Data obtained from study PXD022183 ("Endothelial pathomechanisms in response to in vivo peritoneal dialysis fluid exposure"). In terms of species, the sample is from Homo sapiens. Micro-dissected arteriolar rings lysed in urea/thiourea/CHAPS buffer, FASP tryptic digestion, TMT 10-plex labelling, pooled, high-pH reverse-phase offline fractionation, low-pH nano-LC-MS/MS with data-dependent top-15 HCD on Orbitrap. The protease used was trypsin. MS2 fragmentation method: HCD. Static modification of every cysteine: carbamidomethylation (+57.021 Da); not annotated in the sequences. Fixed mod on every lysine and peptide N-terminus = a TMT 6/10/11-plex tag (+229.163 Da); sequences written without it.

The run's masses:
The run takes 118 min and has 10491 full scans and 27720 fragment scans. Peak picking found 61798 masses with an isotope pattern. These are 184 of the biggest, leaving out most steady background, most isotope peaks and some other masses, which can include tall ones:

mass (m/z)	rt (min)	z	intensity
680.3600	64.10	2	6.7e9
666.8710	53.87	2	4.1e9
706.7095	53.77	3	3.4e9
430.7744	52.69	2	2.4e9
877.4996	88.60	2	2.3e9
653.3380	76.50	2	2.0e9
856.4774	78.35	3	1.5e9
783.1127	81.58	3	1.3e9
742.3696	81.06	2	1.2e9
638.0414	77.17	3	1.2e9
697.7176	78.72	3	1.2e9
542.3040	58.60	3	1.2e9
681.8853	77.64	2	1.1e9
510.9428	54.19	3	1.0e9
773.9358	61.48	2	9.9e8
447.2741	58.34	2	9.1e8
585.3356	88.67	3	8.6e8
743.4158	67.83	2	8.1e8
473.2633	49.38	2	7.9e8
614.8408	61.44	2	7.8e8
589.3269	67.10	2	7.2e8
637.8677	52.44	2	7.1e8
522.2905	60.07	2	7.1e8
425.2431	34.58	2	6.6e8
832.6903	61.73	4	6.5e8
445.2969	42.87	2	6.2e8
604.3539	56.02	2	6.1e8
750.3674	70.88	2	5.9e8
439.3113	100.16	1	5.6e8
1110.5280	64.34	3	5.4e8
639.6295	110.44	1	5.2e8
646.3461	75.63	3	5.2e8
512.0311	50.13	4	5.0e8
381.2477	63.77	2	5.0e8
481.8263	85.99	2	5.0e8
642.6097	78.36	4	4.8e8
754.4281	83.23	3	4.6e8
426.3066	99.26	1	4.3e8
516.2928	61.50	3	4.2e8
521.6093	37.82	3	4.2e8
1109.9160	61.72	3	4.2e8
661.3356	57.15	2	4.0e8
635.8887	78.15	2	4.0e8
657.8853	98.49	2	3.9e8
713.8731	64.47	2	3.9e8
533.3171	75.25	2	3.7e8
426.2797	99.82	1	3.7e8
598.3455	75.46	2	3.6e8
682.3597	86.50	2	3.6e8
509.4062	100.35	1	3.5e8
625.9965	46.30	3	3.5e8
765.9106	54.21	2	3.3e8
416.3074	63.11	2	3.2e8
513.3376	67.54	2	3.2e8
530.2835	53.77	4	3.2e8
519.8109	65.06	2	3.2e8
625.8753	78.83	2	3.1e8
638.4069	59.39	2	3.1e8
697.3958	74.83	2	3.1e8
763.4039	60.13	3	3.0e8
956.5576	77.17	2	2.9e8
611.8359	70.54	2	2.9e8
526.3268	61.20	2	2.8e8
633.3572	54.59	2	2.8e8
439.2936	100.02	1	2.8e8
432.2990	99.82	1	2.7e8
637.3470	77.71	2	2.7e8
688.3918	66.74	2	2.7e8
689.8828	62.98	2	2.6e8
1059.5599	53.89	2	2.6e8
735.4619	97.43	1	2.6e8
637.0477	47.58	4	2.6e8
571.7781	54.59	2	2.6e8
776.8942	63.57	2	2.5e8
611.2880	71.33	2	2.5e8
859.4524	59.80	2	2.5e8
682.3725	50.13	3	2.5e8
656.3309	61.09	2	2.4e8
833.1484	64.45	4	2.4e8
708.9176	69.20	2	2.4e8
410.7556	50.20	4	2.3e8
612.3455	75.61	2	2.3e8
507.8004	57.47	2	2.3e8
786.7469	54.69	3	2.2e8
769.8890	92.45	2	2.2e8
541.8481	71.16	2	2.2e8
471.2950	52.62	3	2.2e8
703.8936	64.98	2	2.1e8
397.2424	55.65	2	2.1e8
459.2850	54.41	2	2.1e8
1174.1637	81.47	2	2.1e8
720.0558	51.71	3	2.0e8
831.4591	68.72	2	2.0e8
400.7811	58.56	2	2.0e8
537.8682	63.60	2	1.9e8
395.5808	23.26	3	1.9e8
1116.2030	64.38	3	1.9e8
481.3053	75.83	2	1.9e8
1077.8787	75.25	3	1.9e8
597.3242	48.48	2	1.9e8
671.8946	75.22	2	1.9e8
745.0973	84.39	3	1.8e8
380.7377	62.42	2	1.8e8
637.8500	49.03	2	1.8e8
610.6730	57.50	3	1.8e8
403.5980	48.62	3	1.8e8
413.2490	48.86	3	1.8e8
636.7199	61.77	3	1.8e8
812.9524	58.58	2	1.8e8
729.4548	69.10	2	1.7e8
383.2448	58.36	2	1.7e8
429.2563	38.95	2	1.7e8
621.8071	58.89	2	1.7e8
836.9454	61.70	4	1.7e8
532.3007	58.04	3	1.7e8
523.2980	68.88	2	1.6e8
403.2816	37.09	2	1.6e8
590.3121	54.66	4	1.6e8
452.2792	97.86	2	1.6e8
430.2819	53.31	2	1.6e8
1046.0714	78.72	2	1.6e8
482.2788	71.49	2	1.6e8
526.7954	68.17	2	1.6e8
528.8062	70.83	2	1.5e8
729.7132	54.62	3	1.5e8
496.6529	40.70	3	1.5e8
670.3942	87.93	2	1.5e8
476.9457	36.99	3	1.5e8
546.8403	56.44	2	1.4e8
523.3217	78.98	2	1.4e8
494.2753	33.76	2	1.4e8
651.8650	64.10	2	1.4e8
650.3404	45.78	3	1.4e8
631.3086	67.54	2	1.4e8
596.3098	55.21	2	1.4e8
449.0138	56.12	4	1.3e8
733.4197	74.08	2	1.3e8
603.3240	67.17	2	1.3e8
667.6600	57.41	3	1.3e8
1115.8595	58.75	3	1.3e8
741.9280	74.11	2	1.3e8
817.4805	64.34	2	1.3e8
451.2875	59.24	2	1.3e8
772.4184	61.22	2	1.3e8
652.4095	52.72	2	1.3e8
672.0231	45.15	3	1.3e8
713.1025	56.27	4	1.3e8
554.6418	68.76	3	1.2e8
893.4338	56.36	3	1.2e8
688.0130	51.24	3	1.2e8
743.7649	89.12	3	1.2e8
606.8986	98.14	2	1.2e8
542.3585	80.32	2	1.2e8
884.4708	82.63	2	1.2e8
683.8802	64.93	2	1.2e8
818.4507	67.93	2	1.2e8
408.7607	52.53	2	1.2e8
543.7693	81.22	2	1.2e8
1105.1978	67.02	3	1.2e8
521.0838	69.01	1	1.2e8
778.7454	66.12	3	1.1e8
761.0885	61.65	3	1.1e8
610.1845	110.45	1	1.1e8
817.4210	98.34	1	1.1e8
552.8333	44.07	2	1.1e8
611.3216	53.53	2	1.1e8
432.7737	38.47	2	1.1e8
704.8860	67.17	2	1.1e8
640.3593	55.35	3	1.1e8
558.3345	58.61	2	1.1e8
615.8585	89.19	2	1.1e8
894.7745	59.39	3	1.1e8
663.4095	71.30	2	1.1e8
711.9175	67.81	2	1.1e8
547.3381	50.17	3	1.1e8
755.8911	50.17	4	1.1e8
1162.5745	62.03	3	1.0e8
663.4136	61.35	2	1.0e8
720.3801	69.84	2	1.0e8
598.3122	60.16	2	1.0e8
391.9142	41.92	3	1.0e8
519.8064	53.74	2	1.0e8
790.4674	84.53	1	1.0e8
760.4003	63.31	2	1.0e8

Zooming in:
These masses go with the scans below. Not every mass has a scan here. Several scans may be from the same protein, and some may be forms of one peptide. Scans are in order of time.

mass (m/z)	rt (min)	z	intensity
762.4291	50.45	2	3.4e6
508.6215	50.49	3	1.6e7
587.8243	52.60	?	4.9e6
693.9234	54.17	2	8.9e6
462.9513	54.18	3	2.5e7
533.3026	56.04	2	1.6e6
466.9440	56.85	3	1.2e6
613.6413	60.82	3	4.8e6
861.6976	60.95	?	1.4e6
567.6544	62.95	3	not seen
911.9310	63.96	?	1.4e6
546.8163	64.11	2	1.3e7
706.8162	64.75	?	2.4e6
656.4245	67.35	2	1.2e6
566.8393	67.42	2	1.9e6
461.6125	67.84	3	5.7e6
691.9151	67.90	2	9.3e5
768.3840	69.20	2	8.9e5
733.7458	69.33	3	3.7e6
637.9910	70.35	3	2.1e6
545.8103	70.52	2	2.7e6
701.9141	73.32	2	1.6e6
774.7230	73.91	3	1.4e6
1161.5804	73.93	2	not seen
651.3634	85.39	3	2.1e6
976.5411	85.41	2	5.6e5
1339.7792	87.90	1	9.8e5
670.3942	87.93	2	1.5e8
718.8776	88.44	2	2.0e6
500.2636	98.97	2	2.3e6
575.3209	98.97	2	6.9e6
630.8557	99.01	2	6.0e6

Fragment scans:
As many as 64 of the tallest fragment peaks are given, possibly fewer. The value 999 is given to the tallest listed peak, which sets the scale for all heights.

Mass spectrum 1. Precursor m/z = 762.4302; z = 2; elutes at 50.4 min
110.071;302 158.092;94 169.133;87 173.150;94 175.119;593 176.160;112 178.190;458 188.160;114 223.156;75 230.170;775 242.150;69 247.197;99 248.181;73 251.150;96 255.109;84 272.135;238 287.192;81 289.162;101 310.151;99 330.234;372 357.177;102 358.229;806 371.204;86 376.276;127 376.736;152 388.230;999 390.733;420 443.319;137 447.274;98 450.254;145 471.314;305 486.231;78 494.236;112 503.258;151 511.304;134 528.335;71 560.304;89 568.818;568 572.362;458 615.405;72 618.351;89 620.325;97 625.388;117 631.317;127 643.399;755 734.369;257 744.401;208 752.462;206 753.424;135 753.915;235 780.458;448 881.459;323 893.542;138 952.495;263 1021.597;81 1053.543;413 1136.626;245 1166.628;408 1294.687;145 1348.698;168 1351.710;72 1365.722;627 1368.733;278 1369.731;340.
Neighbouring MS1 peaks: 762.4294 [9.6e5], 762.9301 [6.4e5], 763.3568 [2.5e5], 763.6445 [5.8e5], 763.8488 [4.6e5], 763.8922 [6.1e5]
Matched peaks:
175.119	y1+
289.162	y2+
388.230	y3+
503.258	y4+
631.317	y5+
744.401	y6+
881.459	y7+
952.495	y8+
1053.543	y9+
1166.628	y10+
358.229	b1+
471.314	b2+
572.362	b3+
643.399	b4+
780.458	b5+
390.733	b5++
893.542	b6+
447.274	b6++
1021.597	b7+
511.304	b7++
1136.626	b8+
568.818	b8++
618.351	b9++
158.092	y1-NH3+
272.135	y2-NH3+
371.204	y3-NH3+
486.231	y4-NH3+
625.388	b4-H2O+
560.304	b8-NH3++
330.234	a1+
443.319	a2+
615.405	a4+
752.462	a5+
753.424	precursor-H2O++
753.915	precursor-NH3++
223.156	HL-CO internal
242.150	LQ internal
251.150	HL internal
310.151	TAH internal
357.177	LQD internal
494.236	HLQD internal
110.071	Imm-H
230.170	cleaved tag
Hits:
* QLTAHLQDVNR	very strong
From: Dynactin subunit 1 (DCTN1, Q14203)

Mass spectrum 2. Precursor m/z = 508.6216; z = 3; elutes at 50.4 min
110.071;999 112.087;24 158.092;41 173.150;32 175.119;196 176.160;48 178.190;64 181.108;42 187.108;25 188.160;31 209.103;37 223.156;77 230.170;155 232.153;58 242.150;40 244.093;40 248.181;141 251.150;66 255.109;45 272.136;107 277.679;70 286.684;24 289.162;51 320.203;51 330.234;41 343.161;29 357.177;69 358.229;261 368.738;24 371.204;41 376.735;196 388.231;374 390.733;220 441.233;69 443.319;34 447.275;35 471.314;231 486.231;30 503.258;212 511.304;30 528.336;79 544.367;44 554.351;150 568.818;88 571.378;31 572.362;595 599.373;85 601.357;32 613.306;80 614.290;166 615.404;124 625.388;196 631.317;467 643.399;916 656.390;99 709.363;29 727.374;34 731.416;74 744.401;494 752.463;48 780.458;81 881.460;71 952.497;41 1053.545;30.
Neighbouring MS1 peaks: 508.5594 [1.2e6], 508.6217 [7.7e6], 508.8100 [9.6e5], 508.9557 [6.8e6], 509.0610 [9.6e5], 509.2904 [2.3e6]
Same neutral mass as scan 1, at another charge and at about the same time. Shared peaks include scan 1's y2+, y3+, y4+, y5+, y6+, y7+, y8+ and y9+.
Matched peaks:
175.119	y1+
289.162	y2+
388.231	y3+
503.258	y4+
631.317	y5+
744.401	y6+
881.460	y7+
441.233	y7++
952.497	y8+
1053.545	y9+
358.229	b1+
471.314	b2+
572.362	b3+
643.399	b4+
780.458	b5+
390.733	b5++
447.275	b6++
511.304	b7++
568.818	b8++
158.092	y1-NH3+
272.136	y2-NH3+
371.204	y3-NH3+
486.231	y4-NH3+
613.306	y5-H2O+
614.290	y5-NH3+
727.374	y6-NH3+
554.351	b3-H2O+
625.388	b4-H2O+
330.234	a1+
443.319	a2+
544.367	a3+
615.404	a4+
752.463	a5+
181.108	AH-CO internal
209.103	AH internal
223.156	HL-CO internal
242.150	LQ internal
244.093	QD internal
251.150	HL internal
343.161	QDV internal
357.177	LQD internal
110.071	Imm-H
112.087	Imm-R-NH3
230.170	cleaved tag
Hits:
* QLTAHLQDVNR	very strong
From: Dynactin subunit 1 (DCTN1, Q14203)

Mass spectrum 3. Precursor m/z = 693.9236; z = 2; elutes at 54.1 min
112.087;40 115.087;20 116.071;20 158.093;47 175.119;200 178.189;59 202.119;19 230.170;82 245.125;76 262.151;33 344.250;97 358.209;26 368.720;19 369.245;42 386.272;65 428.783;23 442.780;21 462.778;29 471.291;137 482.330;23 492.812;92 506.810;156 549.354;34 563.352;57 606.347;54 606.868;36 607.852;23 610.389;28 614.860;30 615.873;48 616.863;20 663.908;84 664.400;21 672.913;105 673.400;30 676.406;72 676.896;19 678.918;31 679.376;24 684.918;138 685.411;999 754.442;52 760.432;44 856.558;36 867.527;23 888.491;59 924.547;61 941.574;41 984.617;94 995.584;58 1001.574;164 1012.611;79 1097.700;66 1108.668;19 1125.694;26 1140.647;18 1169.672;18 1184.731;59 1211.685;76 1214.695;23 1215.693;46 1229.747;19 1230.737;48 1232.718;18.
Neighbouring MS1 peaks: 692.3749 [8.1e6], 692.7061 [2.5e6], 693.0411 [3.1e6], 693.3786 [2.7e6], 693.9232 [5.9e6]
Matched peaks:
175.119	y1+
262.151	y2+
673.400	y7+
760.432	y8+
888.491	y9+
1001.574	y10+
386.272	b1+
442.780	b6++
941.574	b7+
471.291	b7++
1012.611	b8+
506.810	b8++
1125.694	b9+
563.352	b9++
606.868	b10++
158.093	y1-NH3+
245.125	y2-NH3+
358.209	y3-NH3+
482.330	b2-NH3+
610.389	b3-NH3+
754.442	b5-NH3+
867.527	b6-NH3+
924.547	b7-NH3+
462.778	b7-NH3++
995.584	b8-NH3+
1108.668	b9-NH3+
984.617	a8+
1097.700	a9+
684.918	precursor-H2O++
685.411	precursor-NH3++
112.087	Imm-R-NH3
230.170	cleaved tag
Hits:
* RIQSGLGALSR	very strong
From: Caveolae-associated protein 3 (CAVIN3, Q969G5)

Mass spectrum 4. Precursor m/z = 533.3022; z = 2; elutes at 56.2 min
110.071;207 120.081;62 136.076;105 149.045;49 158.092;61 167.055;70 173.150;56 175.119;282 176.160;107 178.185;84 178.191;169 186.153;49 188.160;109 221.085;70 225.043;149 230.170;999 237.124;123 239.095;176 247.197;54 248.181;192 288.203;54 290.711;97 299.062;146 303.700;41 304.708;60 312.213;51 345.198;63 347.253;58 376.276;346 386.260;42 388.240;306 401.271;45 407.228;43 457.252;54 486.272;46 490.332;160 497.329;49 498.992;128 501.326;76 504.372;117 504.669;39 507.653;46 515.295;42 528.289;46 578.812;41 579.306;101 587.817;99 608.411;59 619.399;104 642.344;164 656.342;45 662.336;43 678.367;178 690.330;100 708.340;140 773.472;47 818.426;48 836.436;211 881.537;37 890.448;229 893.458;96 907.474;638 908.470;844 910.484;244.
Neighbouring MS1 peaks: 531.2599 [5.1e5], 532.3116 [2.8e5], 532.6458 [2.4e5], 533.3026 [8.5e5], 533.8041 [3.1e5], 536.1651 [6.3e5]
Matched peaks: nothing assigned
Hits: none found

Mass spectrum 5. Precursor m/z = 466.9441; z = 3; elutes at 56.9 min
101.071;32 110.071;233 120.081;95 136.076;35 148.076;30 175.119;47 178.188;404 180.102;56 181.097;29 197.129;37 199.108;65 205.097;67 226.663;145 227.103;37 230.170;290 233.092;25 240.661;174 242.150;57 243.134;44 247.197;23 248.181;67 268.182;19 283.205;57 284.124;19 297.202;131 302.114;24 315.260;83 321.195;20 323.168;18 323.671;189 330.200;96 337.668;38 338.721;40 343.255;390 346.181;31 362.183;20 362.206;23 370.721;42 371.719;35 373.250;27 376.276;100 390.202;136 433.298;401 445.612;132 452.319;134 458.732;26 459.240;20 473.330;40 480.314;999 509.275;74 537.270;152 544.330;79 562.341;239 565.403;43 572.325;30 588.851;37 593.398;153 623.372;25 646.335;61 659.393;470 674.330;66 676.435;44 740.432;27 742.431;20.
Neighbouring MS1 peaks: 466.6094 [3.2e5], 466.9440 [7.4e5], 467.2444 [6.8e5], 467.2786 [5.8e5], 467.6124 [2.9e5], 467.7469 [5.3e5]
Matched peaks:
376.276	y1+
433.298	y2+
562.341	y3+
659.393	y4+
330.200	y4++
343.255	b1+
480.314	b2+
240.661	b2++
593.398	b3+
297.202	b3++
740.432	b4+
370.721	b4++
544.330	y3-H2O+
321.195	y4-H2O++
742.431	y5-CH4SO+
676.435	b4-CH4SO+
315.260	a1+
452.319	a2+
565.403	a3+
445.612	precursor-CH4SO+++
199.108	PE-CO internal
227.103	PE internal
284.124	PEG internal
110.071	Imm-H
230.170	cleaved tag
Hits:
* LHLM[Oxidation]PEGK	very strong
From: Serine hydrolase BPHL (BPHL, Q86WA6)

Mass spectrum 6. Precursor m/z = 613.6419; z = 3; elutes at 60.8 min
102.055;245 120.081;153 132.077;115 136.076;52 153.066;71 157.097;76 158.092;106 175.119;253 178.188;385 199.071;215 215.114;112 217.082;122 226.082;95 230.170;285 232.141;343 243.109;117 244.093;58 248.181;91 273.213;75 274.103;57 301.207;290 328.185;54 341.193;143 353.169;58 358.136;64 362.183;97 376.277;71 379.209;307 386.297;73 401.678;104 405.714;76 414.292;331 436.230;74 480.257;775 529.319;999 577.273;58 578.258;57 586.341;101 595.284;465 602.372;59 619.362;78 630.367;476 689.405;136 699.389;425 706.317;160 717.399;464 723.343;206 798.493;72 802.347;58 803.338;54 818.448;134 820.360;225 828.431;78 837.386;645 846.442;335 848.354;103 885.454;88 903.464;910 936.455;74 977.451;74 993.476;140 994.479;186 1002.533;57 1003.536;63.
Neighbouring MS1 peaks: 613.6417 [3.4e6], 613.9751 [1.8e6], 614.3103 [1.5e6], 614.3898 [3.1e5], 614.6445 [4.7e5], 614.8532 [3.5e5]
Matched peaks:
175.119	y1+
232.141	y2+
379.209	y3+
480.257	y4+
595.284	y5+
723.343	y6+
837.386	y7+
936.455	y8+
993.476	y9+
301.207	b1+
414.292	b2+
529.319	b3+
630.367	b4+
717.399	b5+
846.442	b6+
903.464	b7+
1002.533	b8+
158.092	y1-NH3+
215.114	y2-NH3+
362.183	y3-NH3+
577.273	y5-H2O+
578.258	y5-NH3+
706.317	y6-NH3+
353.169	y6-H2O++
820.360	y7-NH3+
699.389	b5-H2O+
828.431	b6-H2O+
885.454	b7-H2O+
273.213	a1+
386.297	a2+
602.372	a4+
689.405	a5+
818.448	a6+
157.097	GV internal
199.071	DT-H2O internal
217.082	DT internal
243.109	NQ internal
244.093	QD internal
274.103	SEG internal
358.136	NQD internal
102.055	Imm-E
120.081	Imm-F
230.170	cleaved tag
1003.536	b8+ isotope
Hits:
* ALDTSEGVNQDTFGR	very strong
From: Collagen alpha-3(VI) chain (COL6A3, P12111)

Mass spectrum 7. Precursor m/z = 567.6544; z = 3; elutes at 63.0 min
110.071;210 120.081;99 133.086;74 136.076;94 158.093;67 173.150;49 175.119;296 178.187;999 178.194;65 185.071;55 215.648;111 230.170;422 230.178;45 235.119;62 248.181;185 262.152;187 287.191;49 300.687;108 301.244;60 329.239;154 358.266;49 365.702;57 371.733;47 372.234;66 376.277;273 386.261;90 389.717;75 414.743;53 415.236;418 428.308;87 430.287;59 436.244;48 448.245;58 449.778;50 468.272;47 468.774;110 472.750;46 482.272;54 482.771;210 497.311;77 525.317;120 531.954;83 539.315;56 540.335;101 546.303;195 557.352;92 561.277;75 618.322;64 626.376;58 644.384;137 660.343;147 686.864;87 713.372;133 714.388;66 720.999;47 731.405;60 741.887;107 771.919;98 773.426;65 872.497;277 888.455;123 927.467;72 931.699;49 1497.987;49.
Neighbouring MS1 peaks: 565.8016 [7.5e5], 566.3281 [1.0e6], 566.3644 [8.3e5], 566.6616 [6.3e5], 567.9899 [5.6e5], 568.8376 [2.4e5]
Matched peaks:
175.119	y1+
430.287	y3+
215.648	y3++
365.702	y6++
415.236	y7++
472.750	y8++
686.864	y12++
329.239	b1+
428.308	b2+
557.352	b3+
644.384	b4+
872.497	b6+
714.388	b11++
158.093	y1-NH3+
713.372	y6-NH3+
927.467	y8-NH3+
626.376	b4-H2O+
301.244	a1+
230.170	cleaved tag
Hits:
* VVESLDVGQDRVR	very strong
From: Collagen alpha-3(VI) chain (COL6A3, P12111)

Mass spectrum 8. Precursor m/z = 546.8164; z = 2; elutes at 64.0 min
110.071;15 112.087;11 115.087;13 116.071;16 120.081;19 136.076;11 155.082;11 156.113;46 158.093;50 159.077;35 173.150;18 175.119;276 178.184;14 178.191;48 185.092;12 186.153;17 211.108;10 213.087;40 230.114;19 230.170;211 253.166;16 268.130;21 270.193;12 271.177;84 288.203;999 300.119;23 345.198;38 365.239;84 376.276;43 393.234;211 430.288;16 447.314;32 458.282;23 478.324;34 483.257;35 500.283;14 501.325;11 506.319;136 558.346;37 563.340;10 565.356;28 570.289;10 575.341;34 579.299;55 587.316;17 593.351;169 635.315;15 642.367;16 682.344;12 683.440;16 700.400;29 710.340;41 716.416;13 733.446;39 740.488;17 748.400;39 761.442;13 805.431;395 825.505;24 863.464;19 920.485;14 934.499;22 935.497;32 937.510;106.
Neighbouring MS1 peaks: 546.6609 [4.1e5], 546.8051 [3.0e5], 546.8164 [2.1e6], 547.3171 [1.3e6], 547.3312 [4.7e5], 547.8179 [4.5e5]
Matched peaks:
175.119	y1+
288.203	y2+
500.283	y4+
587.316	y5+
700.400	y6+
393.234	b1+
506.319	b2+
593.351	b3+
805.431	b5+
158.093	y1-NH3+
270.193	y2-H2O+
271.177	y2-NH3+
483.257	y4-NH3+
570.289	y5-NH3+
575.341	b3-H2O+
365.239	a1+
478.324	a2+
565.356	a3+
185.092	SP internal
213.087	PD internal
300.119	SPD internal
112.087	Imm-R-NH3
136.076	Imm-Y
230.170	cleaved tag
Hits:
* YLSPDIR	strong
From: Collagen alpha-3(VI) chain (COL6A3, P12111)

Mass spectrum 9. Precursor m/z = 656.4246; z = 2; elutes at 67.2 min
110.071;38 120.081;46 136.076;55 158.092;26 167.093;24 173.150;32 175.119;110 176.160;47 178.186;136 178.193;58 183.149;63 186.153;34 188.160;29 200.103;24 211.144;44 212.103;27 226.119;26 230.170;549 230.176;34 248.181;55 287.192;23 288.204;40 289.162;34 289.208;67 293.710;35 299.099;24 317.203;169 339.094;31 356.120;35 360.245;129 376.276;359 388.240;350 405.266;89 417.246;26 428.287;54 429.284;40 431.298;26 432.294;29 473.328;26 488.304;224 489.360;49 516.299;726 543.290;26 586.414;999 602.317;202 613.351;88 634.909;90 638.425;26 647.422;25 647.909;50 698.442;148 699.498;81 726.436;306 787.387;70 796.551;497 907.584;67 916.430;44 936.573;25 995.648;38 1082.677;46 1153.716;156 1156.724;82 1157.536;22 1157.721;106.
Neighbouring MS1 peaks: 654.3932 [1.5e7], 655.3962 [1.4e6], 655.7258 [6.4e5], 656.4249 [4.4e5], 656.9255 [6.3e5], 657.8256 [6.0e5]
Matched peaks:
376.276	y1+
489.360	y2+
586.414	y3+
699.498	y4+
796.551	y5+
995.648	y7+
317.203	b1+
388.240	b2+
516.299	b3+
613.351	b4+
726.436	b5+
936.573	b7+
907.584	y6-NH3+
289.208	a1+
360.245	a2+
488.304	a3+
698.442	a5+
647.422	precursor-H2O++
647.909	precursor-NH3++
183.149	PL-CO internal
200.103	AQ internal
211.144	PL internal
226.119	QP internal
230.170	cleaved tag
Hits:
* SAQPLPLK	very strong
From: Apoptotic chromatin condensation inducer in the nucleus (ACIN1, Q9UKV3)

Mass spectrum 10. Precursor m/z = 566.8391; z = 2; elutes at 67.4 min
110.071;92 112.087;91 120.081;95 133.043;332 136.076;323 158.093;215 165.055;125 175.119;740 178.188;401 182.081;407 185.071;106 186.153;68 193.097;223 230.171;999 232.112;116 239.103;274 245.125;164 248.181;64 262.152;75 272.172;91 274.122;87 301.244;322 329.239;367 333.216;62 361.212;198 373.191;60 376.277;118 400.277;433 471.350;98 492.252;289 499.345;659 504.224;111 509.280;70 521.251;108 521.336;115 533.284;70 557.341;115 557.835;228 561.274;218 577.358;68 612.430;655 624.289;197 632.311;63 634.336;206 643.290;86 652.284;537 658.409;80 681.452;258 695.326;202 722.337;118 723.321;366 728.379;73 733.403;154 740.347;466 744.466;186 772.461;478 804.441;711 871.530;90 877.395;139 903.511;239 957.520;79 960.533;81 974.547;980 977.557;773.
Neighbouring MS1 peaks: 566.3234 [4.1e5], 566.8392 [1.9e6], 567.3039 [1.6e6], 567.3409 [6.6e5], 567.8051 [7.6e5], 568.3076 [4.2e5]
Matched peaks:
175.119	y1+
262.152	y2+
521.251	y4+
634.336	y5+
733.403	y6+
804.441	y7+
329.239	b1+
400.277	b2+
499.345	b3+
612.430	b4+
772.461	b5+
871.530	b6+
158.093	y1-NH3+
245.125	y2-NH3+
504.224	y4-NH3+
301.244	a1+
471.350	a3+
744.466	a5+
557.835	precursor-H2O++
373.191	VLC internal
112.087	Imm-R-NH3
133.043	Imm-C(cam)
230.171	cleaved tag
Hits:
* VAVLCVSR	very strong
From: FAST kinase domain-containing protein 2, mitochondrial (FASTKD2, Q9NYY8)

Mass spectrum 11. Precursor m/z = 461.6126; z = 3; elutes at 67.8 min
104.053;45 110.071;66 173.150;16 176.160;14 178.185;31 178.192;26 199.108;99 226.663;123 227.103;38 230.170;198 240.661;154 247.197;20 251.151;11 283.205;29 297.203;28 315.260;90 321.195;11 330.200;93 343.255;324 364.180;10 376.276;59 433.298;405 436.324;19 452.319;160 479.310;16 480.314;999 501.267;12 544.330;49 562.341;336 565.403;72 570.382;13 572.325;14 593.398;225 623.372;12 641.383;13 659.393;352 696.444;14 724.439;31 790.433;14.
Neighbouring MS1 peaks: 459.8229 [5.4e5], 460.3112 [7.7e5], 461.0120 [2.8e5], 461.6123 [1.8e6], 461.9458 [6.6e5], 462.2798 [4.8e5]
Against scan 5, the neutral mass is about 15.99 Da lighter. Shared peaks include that scan's b2++, b3+, b3++, y1+, y2+, y3+, y4+ and y4++. Moved by the same mass: that scan's b4+ to 724.439.
Matched peaks:
376.276	y1+
433.298	y2+
562.341	y3+
659.393	y4+
330.200	y4++
790.433	y5+
343.255	b1+
480.314	b2+
240.661	b2++
593.398	b3+
297.203	b3++
724.439	b4+
544.330	y3-H2O+
641.383	y4-H2O+
321.195	y4-H2O++
315.260	a1+
452.319	a2+
565.403	a3+
696.444	a4+
199.108	PE-CO internal
227.103	PE internal
251.151	HL internal
104.053	Imm-M
110.071	Imm-H
230.170	cleaved tag
Hits:
* LHLMPEGK	very strong
From: Serine hydrolase BPHL (BPHL, Q86WA6)

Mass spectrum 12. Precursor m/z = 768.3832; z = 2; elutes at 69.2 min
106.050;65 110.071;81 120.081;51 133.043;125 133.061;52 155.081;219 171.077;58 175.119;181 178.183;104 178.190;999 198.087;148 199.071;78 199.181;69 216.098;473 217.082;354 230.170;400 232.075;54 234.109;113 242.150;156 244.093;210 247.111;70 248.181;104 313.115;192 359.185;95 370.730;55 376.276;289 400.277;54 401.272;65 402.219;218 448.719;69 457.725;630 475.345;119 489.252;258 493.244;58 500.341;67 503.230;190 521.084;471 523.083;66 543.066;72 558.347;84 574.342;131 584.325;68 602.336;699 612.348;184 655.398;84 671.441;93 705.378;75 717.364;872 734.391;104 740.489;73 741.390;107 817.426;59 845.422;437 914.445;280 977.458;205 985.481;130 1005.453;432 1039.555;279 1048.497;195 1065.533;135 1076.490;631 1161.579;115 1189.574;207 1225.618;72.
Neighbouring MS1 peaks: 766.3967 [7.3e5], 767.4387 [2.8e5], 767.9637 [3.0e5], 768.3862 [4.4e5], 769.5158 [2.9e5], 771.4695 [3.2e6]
Matched peaks:
106.050	y1+
234.109	y2+
402.219	b2+
489.252	b3+
602.336	b4+
717.364	b5+
845.422	b6+
1005.453	b7+
1076.490	b8+
1189.574	b9+
216.098	y2-H2O+
217.082	y2-NH3+
584.325	b4-H2O+
574.342	a4+
817.426	a6+
977.458	a7+
1048.497	a8+
1161.579	a9+
133.043	Imm-C(cam)
230.170	cleaved tag
Hits:
* GDSIDQCALIQS	very strong
From: Collagen alpha-3(VI) chain (COL6A3, P12111)

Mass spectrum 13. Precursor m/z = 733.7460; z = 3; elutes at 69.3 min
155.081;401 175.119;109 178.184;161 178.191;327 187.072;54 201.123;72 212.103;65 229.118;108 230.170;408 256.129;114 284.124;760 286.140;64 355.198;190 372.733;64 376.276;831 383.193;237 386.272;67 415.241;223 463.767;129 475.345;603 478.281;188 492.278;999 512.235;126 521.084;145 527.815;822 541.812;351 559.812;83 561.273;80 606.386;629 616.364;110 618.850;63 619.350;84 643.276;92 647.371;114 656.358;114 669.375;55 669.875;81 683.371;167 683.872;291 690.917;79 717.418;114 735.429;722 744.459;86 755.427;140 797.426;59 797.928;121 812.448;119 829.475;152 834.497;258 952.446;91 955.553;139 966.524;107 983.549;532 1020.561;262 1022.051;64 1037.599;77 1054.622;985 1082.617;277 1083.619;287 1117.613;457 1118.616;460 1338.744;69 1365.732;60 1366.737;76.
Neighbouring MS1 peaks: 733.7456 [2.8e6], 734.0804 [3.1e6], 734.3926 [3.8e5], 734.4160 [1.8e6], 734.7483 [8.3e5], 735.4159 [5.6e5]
Matched peaks:
376.276	y1+
475.345	y2+
606.386	y3+
735.429	y4+
834.497	y5+
1020.561	y7+
1117.613	y8+
386.272	b1+
616.364	b3+
829.475	b6+
415.241	b6++
463.767	b7++
983.549	b8+
492.278	b8++
1082.617	b9+
541.812	b9++
618.850	b11++
1365.732	b12+
683.371	b12++
797.426	b14++
717.418	y4-H2O+
656.358	b4-NH3+
755.427	b5-NH3+
812.448	b6-NH3+
966.524	b8-NH3+
955.553	a8+
1054.622	a9+
155.081	GP internal
187.072	EG internal
201.123	EV-CO internal
212.103	GPG internal
229.118	EV internal
284.124	PGE internal
286.140	EGV internal
383.193	VPGE internal
512.235	PGEVE internal
643.276	PGEVEM internal
230.170	cleaved tag
619.350	b11++ isotope
1083.619	b9+ isotope
1118.616	y8+ isotope
1366.737	b12+ isotope
Hits:
* RTEGVGPGVPGEVEMVK	very strong
From: Mitogen-activated protein kinase 3 (MAPK3, P27361)

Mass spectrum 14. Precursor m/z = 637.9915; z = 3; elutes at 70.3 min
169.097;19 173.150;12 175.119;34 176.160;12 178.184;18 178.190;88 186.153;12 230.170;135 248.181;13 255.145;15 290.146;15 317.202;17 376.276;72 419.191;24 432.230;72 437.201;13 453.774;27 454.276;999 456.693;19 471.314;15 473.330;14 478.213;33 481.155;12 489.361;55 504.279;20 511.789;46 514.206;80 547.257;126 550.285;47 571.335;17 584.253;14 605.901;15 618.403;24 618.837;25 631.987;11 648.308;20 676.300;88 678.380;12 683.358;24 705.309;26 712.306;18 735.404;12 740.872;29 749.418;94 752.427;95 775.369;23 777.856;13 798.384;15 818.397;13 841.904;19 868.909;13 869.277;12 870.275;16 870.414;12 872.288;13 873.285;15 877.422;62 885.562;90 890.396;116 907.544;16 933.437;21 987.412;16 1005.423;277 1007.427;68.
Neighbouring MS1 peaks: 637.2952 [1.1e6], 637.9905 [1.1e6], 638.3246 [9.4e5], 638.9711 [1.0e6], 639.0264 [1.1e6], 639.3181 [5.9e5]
Matched peaks: nothing assigned
Hits: no confident match

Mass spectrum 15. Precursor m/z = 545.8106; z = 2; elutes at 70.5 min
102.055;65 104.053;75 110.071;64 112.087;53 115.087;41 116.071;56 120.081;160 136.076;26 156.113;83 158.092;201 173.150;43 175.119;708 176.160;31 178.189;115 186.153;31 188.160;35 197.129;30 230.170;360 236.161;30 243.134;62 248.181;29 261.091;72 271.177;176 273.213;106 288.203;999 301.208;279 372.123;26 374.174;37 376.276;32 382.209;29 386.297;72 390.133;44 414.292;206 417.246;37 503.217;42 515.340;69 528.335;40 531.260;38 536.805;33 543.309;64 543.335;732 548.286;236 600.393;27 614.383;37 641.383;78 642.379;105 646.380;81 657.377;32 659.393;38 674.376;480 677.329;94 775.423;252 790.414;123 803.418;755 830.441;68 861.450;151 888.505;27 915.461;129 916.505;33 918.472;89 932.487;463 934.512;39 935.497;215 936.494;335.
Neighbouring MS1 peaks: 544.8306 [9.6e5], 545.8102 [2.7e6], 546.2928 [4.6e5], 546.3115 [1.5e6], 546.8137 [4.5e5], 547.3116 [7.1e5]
Matched peaks:
175.119	y1+
288.203	y2+
417.246	y3+
548.286	y4+
677.329	y5+
790.414	y6+
301.208	b1+
414.292	b2+
543.335	b3+
674.376	b4+
803.418	b5+
916.505	b6+
158.092	y1-NH3+
271.177	y2-NH3+
531.260	y4-NH3+
273.213	a1+
386.297	a2+
515.340	a3+
646.380	a4+
775.423	a5+
888.505	a6+
536.805	precursor-H2O++
243.134	IE internal
261.091	EM internal
372.123	EME-H2O internal
374.174	IEM internal
390.133	EME internal
503.217	IEME internal
102.055	Imm-E
104.053	Imm-M
112.087	Imm-R-NH3
230.170	cleaved tag
Hits:
* AIEMELR	very strong
From: Dynactin subunit 1 (DCTN1, Q14203)

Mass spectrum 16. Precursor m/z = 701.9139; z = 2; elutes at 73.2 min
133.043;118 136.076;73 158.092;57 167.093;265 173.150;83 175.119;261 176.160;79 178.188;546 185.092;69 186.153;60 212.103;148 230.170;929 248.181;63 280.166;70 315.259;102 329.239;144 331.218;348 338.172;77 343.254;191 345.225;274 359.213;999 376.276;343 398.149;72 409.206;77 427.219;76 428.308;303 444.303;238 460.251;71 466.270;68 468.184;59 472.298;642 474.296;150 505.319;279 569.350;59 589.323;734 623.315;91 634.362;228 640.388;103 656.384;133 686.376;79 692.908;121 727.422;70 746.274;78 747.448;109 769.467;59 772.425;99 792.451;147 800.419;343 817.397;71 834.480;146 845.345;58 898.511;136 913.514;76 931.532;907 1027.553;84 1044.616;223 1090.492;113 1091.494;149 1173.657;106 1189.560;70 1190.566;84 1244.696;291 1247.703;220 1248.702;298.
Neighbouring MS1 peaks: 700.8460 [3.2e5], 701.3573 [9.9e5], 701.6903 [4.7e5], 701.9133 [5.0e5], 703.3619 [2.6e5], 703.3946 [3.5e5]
Matched peaks:
376.276	y1+
505.319	y2+
634.362	y3+
747.448	y4+
834.480	y5+
931.532	y6+
466.270	y6++
1044.616	y7+
359.213	b1+
472.298	b2+
569.350	b3+
656.384	b4+
769.467	b5+
898.511	b6+
1027.553	b7+
913.514	y6-H2O+
331.218	a1+
444.303	a2+
692.908	precursor-H2O++
185.092	PS internal
427.219	PSLE internal
230.170	cleaved tag
Hits:
* ELPSLEQ[Deamidated]K	very strong
From: Collagen alpha-3(VI) chain (COL6A3, P12111)

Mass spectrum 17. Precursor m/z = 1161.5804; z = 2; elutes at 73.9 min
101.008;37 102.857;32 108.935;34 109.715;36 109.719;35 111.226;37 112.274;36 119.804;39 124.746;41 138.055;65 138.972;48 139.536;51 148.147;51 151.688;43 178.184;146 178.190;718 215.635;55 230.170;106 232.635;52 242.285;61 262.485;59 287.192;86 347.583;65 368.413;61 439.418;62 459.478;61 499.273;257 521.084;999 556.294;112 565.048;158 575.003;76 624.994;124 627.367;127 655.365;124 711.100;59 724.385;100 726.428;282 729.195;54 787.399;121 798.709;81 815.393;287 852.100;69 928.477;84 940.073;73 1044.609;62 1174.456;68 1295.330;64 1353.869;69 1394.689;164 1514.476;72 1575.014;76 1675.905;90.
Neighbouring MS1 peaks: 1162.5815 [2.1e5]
Matched peaks:
726.428	y7+
1394.689	y13+
287.192	b1+
499.273	b3+
556.294	b4+
655.365	b5+
815.393	b6+
928.477	b7+
627.367	a5+
787.399	a6+
230.170	cleaved tag
Hits:
* GPDGVCIPCQPGEPGQLVGR	strong
From: Long-chain fatty acid transport protein 4 (SLC27A4, Q6P1M0)

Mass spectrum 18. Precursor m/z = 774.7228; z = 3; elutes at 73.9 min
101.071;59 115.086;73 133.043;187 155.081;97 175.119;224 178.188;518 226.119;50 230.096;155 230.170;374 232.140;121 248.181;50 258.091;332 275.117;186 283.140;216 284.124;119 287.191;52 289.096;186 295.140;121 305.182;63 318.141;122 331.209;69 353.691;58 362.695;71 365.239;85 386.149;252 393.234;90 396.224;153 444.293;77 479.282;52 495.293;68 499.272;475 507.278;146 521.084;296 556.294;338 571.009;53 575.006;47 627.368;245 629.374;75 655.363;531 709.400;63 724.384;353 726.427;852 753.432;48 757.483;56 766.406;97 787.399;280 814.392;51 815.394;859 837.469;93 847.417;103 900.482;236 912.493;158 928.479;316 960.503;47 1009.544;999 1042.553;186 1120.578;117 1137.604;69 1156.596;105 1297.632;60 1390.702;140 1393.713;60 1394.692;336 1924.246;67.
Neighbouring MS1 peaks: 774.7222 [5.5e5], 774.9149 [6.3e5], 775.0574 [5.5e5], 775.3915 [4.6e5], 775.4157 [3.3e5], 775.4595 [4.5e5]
Same neutral mass as scan 17, in a different charge state and at about the same time. Shared peaks include scan 17's b1+, b3+, b4+, b5+, b6+, b7+, y7+ and y13+.
Matched peaks:
175.119	y1+
232.140	y2+
331.209	y3+
444.293	y4+
629.374	y6+
726.427	y7+
912.493	y9+
1009.544	y10+
1137.604	y11+
1297.632	y12+
1394.692	y13+
287.191	b1+
499.272	b3+
556.294	b4+
655.363	b5+
815.394	b6+
928.479	b7+
709.400	y7-NH3+
1120.578	y11-NH3+
627.368	a5+
787.399	a6+
900.482	a7+
155.081	PG internal
226.119	QP internal
230.096	PC-CO internal
258.091	PC internal
283.140	QPG internal
284.124	PGE internal
289.096	CQ internal
386.149	PCQ internal
396.224	PGQL internal
495.293	PGQLV internal
101.071	Imm-Q
133.043	Imm-C(cam)
230.170	cleaved tag
Hits:
* GPDGVCIPCQPGEPGQLVGR	very strong
From: Long-chain fatty acid transport protein 4 (SLC27A4, Q6P1M0)
Probable co-eluting peptide: YNPENLATLER, charge 2, m/z 774.92; its peaks: b2+ 507.278, b5+ 847.417, b6+ 960.503, y9+ 1042.553, y10+ 1156.596

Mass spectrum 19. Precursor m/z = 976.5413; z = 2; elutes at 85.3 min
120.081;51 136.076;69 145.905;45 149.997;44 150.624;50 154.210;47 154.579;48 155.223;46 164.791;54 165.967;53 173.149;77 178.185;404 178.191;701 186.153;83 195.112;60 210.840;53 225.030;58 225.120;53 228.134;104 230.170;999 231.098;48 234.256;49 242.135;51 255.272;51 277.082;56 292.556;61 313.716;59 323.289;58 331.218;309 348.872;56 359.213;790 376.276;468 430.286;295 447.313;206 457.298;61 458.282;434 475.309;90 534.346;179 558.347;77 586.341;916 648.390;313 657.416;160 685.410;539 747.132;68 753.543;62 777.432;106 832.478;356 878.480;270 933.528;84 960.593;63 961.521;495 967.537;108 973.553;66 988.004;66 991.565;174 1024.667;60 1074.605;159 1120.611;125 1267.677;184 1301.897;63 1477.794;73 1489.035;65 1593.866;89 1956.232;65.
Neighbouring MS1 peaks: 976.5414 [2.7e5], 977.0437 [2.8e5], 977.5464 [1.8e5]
Matched peaks:
376.276	y1+
447.313	y2+
534.346	y3+
648.390	y4+
777.432	y5+
878.480	y6+
991.565	y7+
1120.611	y8+
1267.677	y9+
1593.866	y12+
359.213	b1+
458.282	b2+
586.341	b3+
685.410	b4+
832.478	b5+
961.521	b6+
1074.605	b7+
973.553	y7-H2O+
331.218	a1+
430.286	a2+
558.347	a3+
657.416	a4+
933.528	a6+
967.537	precursor-H2O++
228.134	VQ internal
231.098	TE internal
120.081	Imm-F
230.170	cleaved tag
Hits:
* EVQVFEITENSAK	very strong
From: Collagen alpha-3(VI) chain (COL6A3, P12111)

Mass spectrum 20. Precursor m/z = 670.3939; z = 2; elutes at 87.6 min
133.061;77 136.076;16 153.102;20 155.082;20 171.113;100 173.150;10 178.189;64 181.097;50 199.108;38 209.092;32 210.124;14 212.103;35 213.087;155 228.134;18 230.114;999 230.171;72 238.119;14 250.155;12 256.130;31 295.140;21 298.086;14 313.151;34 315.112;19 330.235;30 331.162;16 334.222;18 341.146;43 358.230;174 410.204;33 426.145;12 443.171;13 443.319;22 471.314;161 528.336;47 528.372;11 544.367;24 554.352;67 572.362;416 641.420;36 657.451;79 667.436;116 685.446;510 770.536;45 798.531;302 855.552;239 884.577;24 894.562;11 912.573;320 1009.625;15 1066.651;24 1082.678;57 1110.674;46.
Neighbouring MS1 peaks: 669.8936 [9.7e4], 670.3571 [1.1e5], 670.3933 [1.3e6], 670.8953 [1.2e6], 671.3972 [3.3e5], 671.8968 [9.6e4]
Matched peaks:
133.061	y1+
230.114	y2+
331.162	y3+
358.230	b1+
471.314	b2+
572.362	b3+
685.446	b4+
798.531	b5+
855.552	b6+
912.573	b7+
1009.625	b8+
1110.674	b9+
212.103	y2-H2O+
213.087	y2-NH3+
313.151	y3-H2O+
410.204	y4-H2O+
554.352	b3-H2O+
667.436	b4-H2O+
894.562	b7-H2O+
330.235	a1+
443.319	a2+
544.367	a3+
657.451	a4+
770.536	a5+
884.577	a7+
1082.678	a9+
155.082	GP internal
171.113	LG internal
181.097	PT-H2O internal
199.108	PT internal
228.134	LGG internal
238.119	GPT-H2O internal
256.130	GPT internal
230.171	cleaved tag
Hits:
* QLTLLGGPTPN	very strong
From: Collagen alpha-3(VI) chain (COL6A3, P12111)

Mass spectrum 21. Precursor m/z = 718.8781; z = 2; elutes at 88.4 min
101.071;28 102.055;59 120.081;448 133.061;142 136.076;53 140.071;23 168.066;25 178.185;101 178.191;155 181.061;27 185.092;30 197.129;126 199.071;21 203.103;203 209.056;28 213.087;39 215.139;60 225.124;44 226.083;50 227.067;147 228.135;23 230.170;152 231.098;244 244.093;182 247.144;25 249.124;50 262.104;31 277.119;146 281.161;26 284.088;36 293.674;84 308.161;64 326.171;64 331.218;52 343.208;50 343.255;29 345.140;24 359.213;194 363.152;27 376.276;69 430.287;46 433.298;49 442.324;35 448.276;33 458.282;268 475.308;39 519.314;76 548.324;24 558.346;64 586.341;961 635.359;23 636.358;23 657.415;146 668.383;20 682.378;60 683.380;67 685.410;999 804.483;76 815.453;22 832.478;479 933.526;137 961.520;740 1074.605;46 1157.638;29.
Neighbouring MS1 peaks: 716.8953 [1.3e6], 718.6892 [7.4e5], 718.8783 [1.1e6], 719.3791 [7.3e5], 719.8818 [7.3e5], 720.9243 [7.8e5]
Relative to scan 19, the neutral mass is about 515.33 Da lighter. Recurring here: that scan's b1+, b2+, b3+, b4+, b5+, b6+ and b7+. Moved by the same mass: that scan's y4+ to 133.061 (y1+ here), y5+ to 262.104 (y2+ here), y6+ to 363.152 (y3+ here).
Matched peaks:
133.061	y1+
262.104	y2+
363.152	y3+
359.213	b1+
458.282	b2+
586.341	b3+
685.410	b4+
832.478	b5+
961.520	b6+
1074.605	b7+
244.093	y2-H2O+
345.140	y3-H2O+
668.383	b4-NH3+
815.453	b5-NH3+
1157.638	b8-H2O+
331.218	a1+
430.287	a2+
558.346	a3+
657.415	a4+
804.483	a5+
933.526	a6+
197.129	IT-H2O internal
203.103	TE-CO internal
213.087	TE-H2O internal
215.139	IT internal
228.135	VQ internal
231.098	TE internal
247.144	VF internal
249.124	FE-CO internal
277.119	FE internal
101.071	Imm-Q
102.055	Imm-E
120.081	Imm-F
230.170	cleaved tag
Hits:
* EVQVFEITEN	very strong
From: Collagen alpha-3(VI) chain (COL6A3, P12111)

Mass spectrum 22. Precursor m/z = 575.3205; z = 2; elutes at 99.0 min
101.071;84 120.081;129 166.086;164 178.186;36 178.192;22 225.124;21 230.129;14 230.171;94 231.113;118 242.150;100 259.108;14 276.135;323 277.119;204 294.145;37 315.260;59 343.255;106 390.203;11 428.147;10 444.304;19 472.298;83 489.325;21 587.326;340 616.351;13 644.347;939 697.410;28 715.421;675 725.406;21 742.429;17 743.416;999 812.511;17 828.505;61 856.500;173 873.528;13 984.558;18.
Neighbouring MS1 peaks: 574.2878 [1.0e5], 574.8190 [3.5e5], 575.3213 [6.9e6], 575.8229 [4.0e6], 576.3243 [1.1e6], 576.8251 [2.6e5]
Matched peaks:
166.086	y1+
294.145	y2+
343.255	b1+
472.298	b2+
587.326	b3+
644.347	b4+
743.416	b5+
856.500	b6+
984.558	b7+
276.135	y2-H2O+
277.119	y2-NH3+
390.203	y3-NH3+
725.406	b5-H2O+
315.260	a1+
444.304	a2+
616.351	a4+
715.421	a5+
828.505	a6+
242.150	LQ internal
101.071	Imm-Q
120.081	Imm-F
230.171	cleaved tag
Hits:
* IEDGVLQF	very strong
From: Collagen alpha-3(VI) chain (COL6A3, P12111)

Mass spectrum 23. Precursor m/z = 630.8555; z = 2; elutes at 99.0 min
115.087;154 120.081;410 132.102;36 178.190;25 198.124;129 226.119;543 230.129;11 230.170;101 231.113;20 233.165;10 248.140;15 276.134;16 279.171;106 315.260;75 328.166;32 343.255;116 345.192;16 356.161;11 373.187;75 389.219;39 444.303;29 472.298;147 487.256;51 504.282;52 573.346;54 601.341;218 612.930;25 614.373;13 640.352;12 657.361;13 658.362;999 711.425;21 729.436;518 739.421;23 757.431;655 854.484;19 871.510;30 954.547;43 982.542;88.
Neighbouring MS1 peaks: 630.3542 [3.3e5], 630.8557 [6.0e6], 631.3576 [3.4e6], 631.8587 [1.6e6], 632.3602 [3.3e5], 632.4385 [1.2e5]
Matched peaks:
132.102	y1+
279.171	y2+
504.282	y4+
343.255	b1+
472.298	b2+
601.341	b3+
658.362	b4+
757.431	b5+
854.484	b6+
982.542	b7+
389.219	y3-H2O+
487.256	y4-NH3+
640.352	b4-H2O+
739.421	b5-H2O+
315.260	a1+
444.303	a2+
573.346	a3+
729.436	a5+
954.547	a7+
198.124	PQ-CO internal
226.119	PQ internal
248.140	QF-CO internal
276.134	QF internal
373.187	PQF internal
120.081	Imm-F
230.170	cleaved tag
Hits:
* IEEGVPQFL	very strong
From: Collagen alpha-3(VI) chain (COL6A3, P12111)

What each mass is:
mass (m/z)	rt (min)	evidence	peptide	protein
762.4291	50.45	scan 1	QLTAHLQDVNR	DCTN1
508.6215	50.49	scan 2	QLTAHLQDVNR	DCTN1
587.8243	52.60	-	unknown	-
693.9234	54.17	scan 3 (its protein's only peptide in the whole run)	RIQSGLGALSR	CAVIN3 (rests on one peptide)
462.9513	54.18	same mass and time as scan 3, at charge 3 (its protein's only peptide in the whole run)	RIQSGLGALSR	CAVIN3 (rests on one peptide)
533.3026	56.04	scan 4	unknown	-
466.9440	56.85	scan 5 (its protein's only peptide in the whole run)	LHLM[Oxidation]PEGK	BPHL (rests on one peptide)
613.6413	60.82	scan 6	ALDTSEGVNQDTFGR	COL6A3
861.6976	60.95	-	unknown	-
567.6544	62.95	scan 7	VVESLDVGQDRVR	COL6A3
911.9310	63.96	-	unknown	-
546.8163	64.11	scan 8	YLSPDIR	COL6A3
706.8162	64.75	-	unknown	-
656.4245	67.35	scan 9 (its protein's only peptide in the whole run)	SAQPLPLK	ACIN1 (rests on one peptide)
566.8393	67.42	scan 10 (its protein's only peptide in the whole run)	VAVLCVSR	FASTKD2 (rests on one peptide)
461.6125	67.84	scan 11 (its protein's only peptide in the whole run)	LHLMPEGK	BPHL (rests on one peptide)
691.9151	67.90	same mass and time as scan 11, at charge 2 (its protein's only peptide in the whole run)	LHLMPEGK	BPHL (rests on one peptide)
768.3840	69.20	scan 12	GDSIDQCALIQS	COL6A3
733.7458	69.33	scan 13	RTEGVGPGVPGEVEMVK	MAPK3
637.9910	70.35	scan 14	unknown	-
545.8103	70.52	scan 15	AIEMELR	DCTN1
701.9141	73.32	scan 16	ELPSLEQ[Deamidated]K	COL6A3
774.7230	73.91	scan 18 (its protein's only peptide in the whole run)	GPDGVCIPCQPGEPGQLVGR	SLC27A4 (rests on one peptide)
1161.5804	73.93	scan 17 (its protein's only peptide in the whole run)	GPDGVCIPCQPGEPGQLVGR	SLC27A4 (rests on one peptide)
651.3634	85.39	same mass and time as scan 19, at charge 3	EVQVFEITENSAK	COL6A3
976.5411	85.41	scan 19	EVQVFEITENSAK	COL6A3
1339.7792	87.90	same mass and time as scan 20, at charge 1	QLTLLGGPTPN	COL6A3
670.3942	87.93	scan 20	QLTLLGGPTPN	COL6A3
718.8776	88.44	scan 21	EVQVFEITEN	COL6A3
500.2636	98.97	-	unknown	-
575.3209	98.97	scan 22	IEDGVLQF	COL6A3
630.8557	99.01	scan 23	IEEGVPQFL	COL6A3

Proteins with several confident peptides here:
- Scans 1, 2 and 15: 2 peptides of Dynactin subunit 1 (DCTN1, Q14203). These scans cover residues 522-532 and 568-574 of its 1278 residues.
- Scans 6, 7, 8, 12, 16, 19, 20, 21, 22 and 23: 10 peptides of Collagen alpha-3(VI) chain (COL6A3, P12111). These scans cover residues 936-943, 1054-1066, 1097-1107, 1332-1340, 1396-1403, 2371-2382, 2406-2420, 2827-2833 and 2994-3006 of its 3177 residues.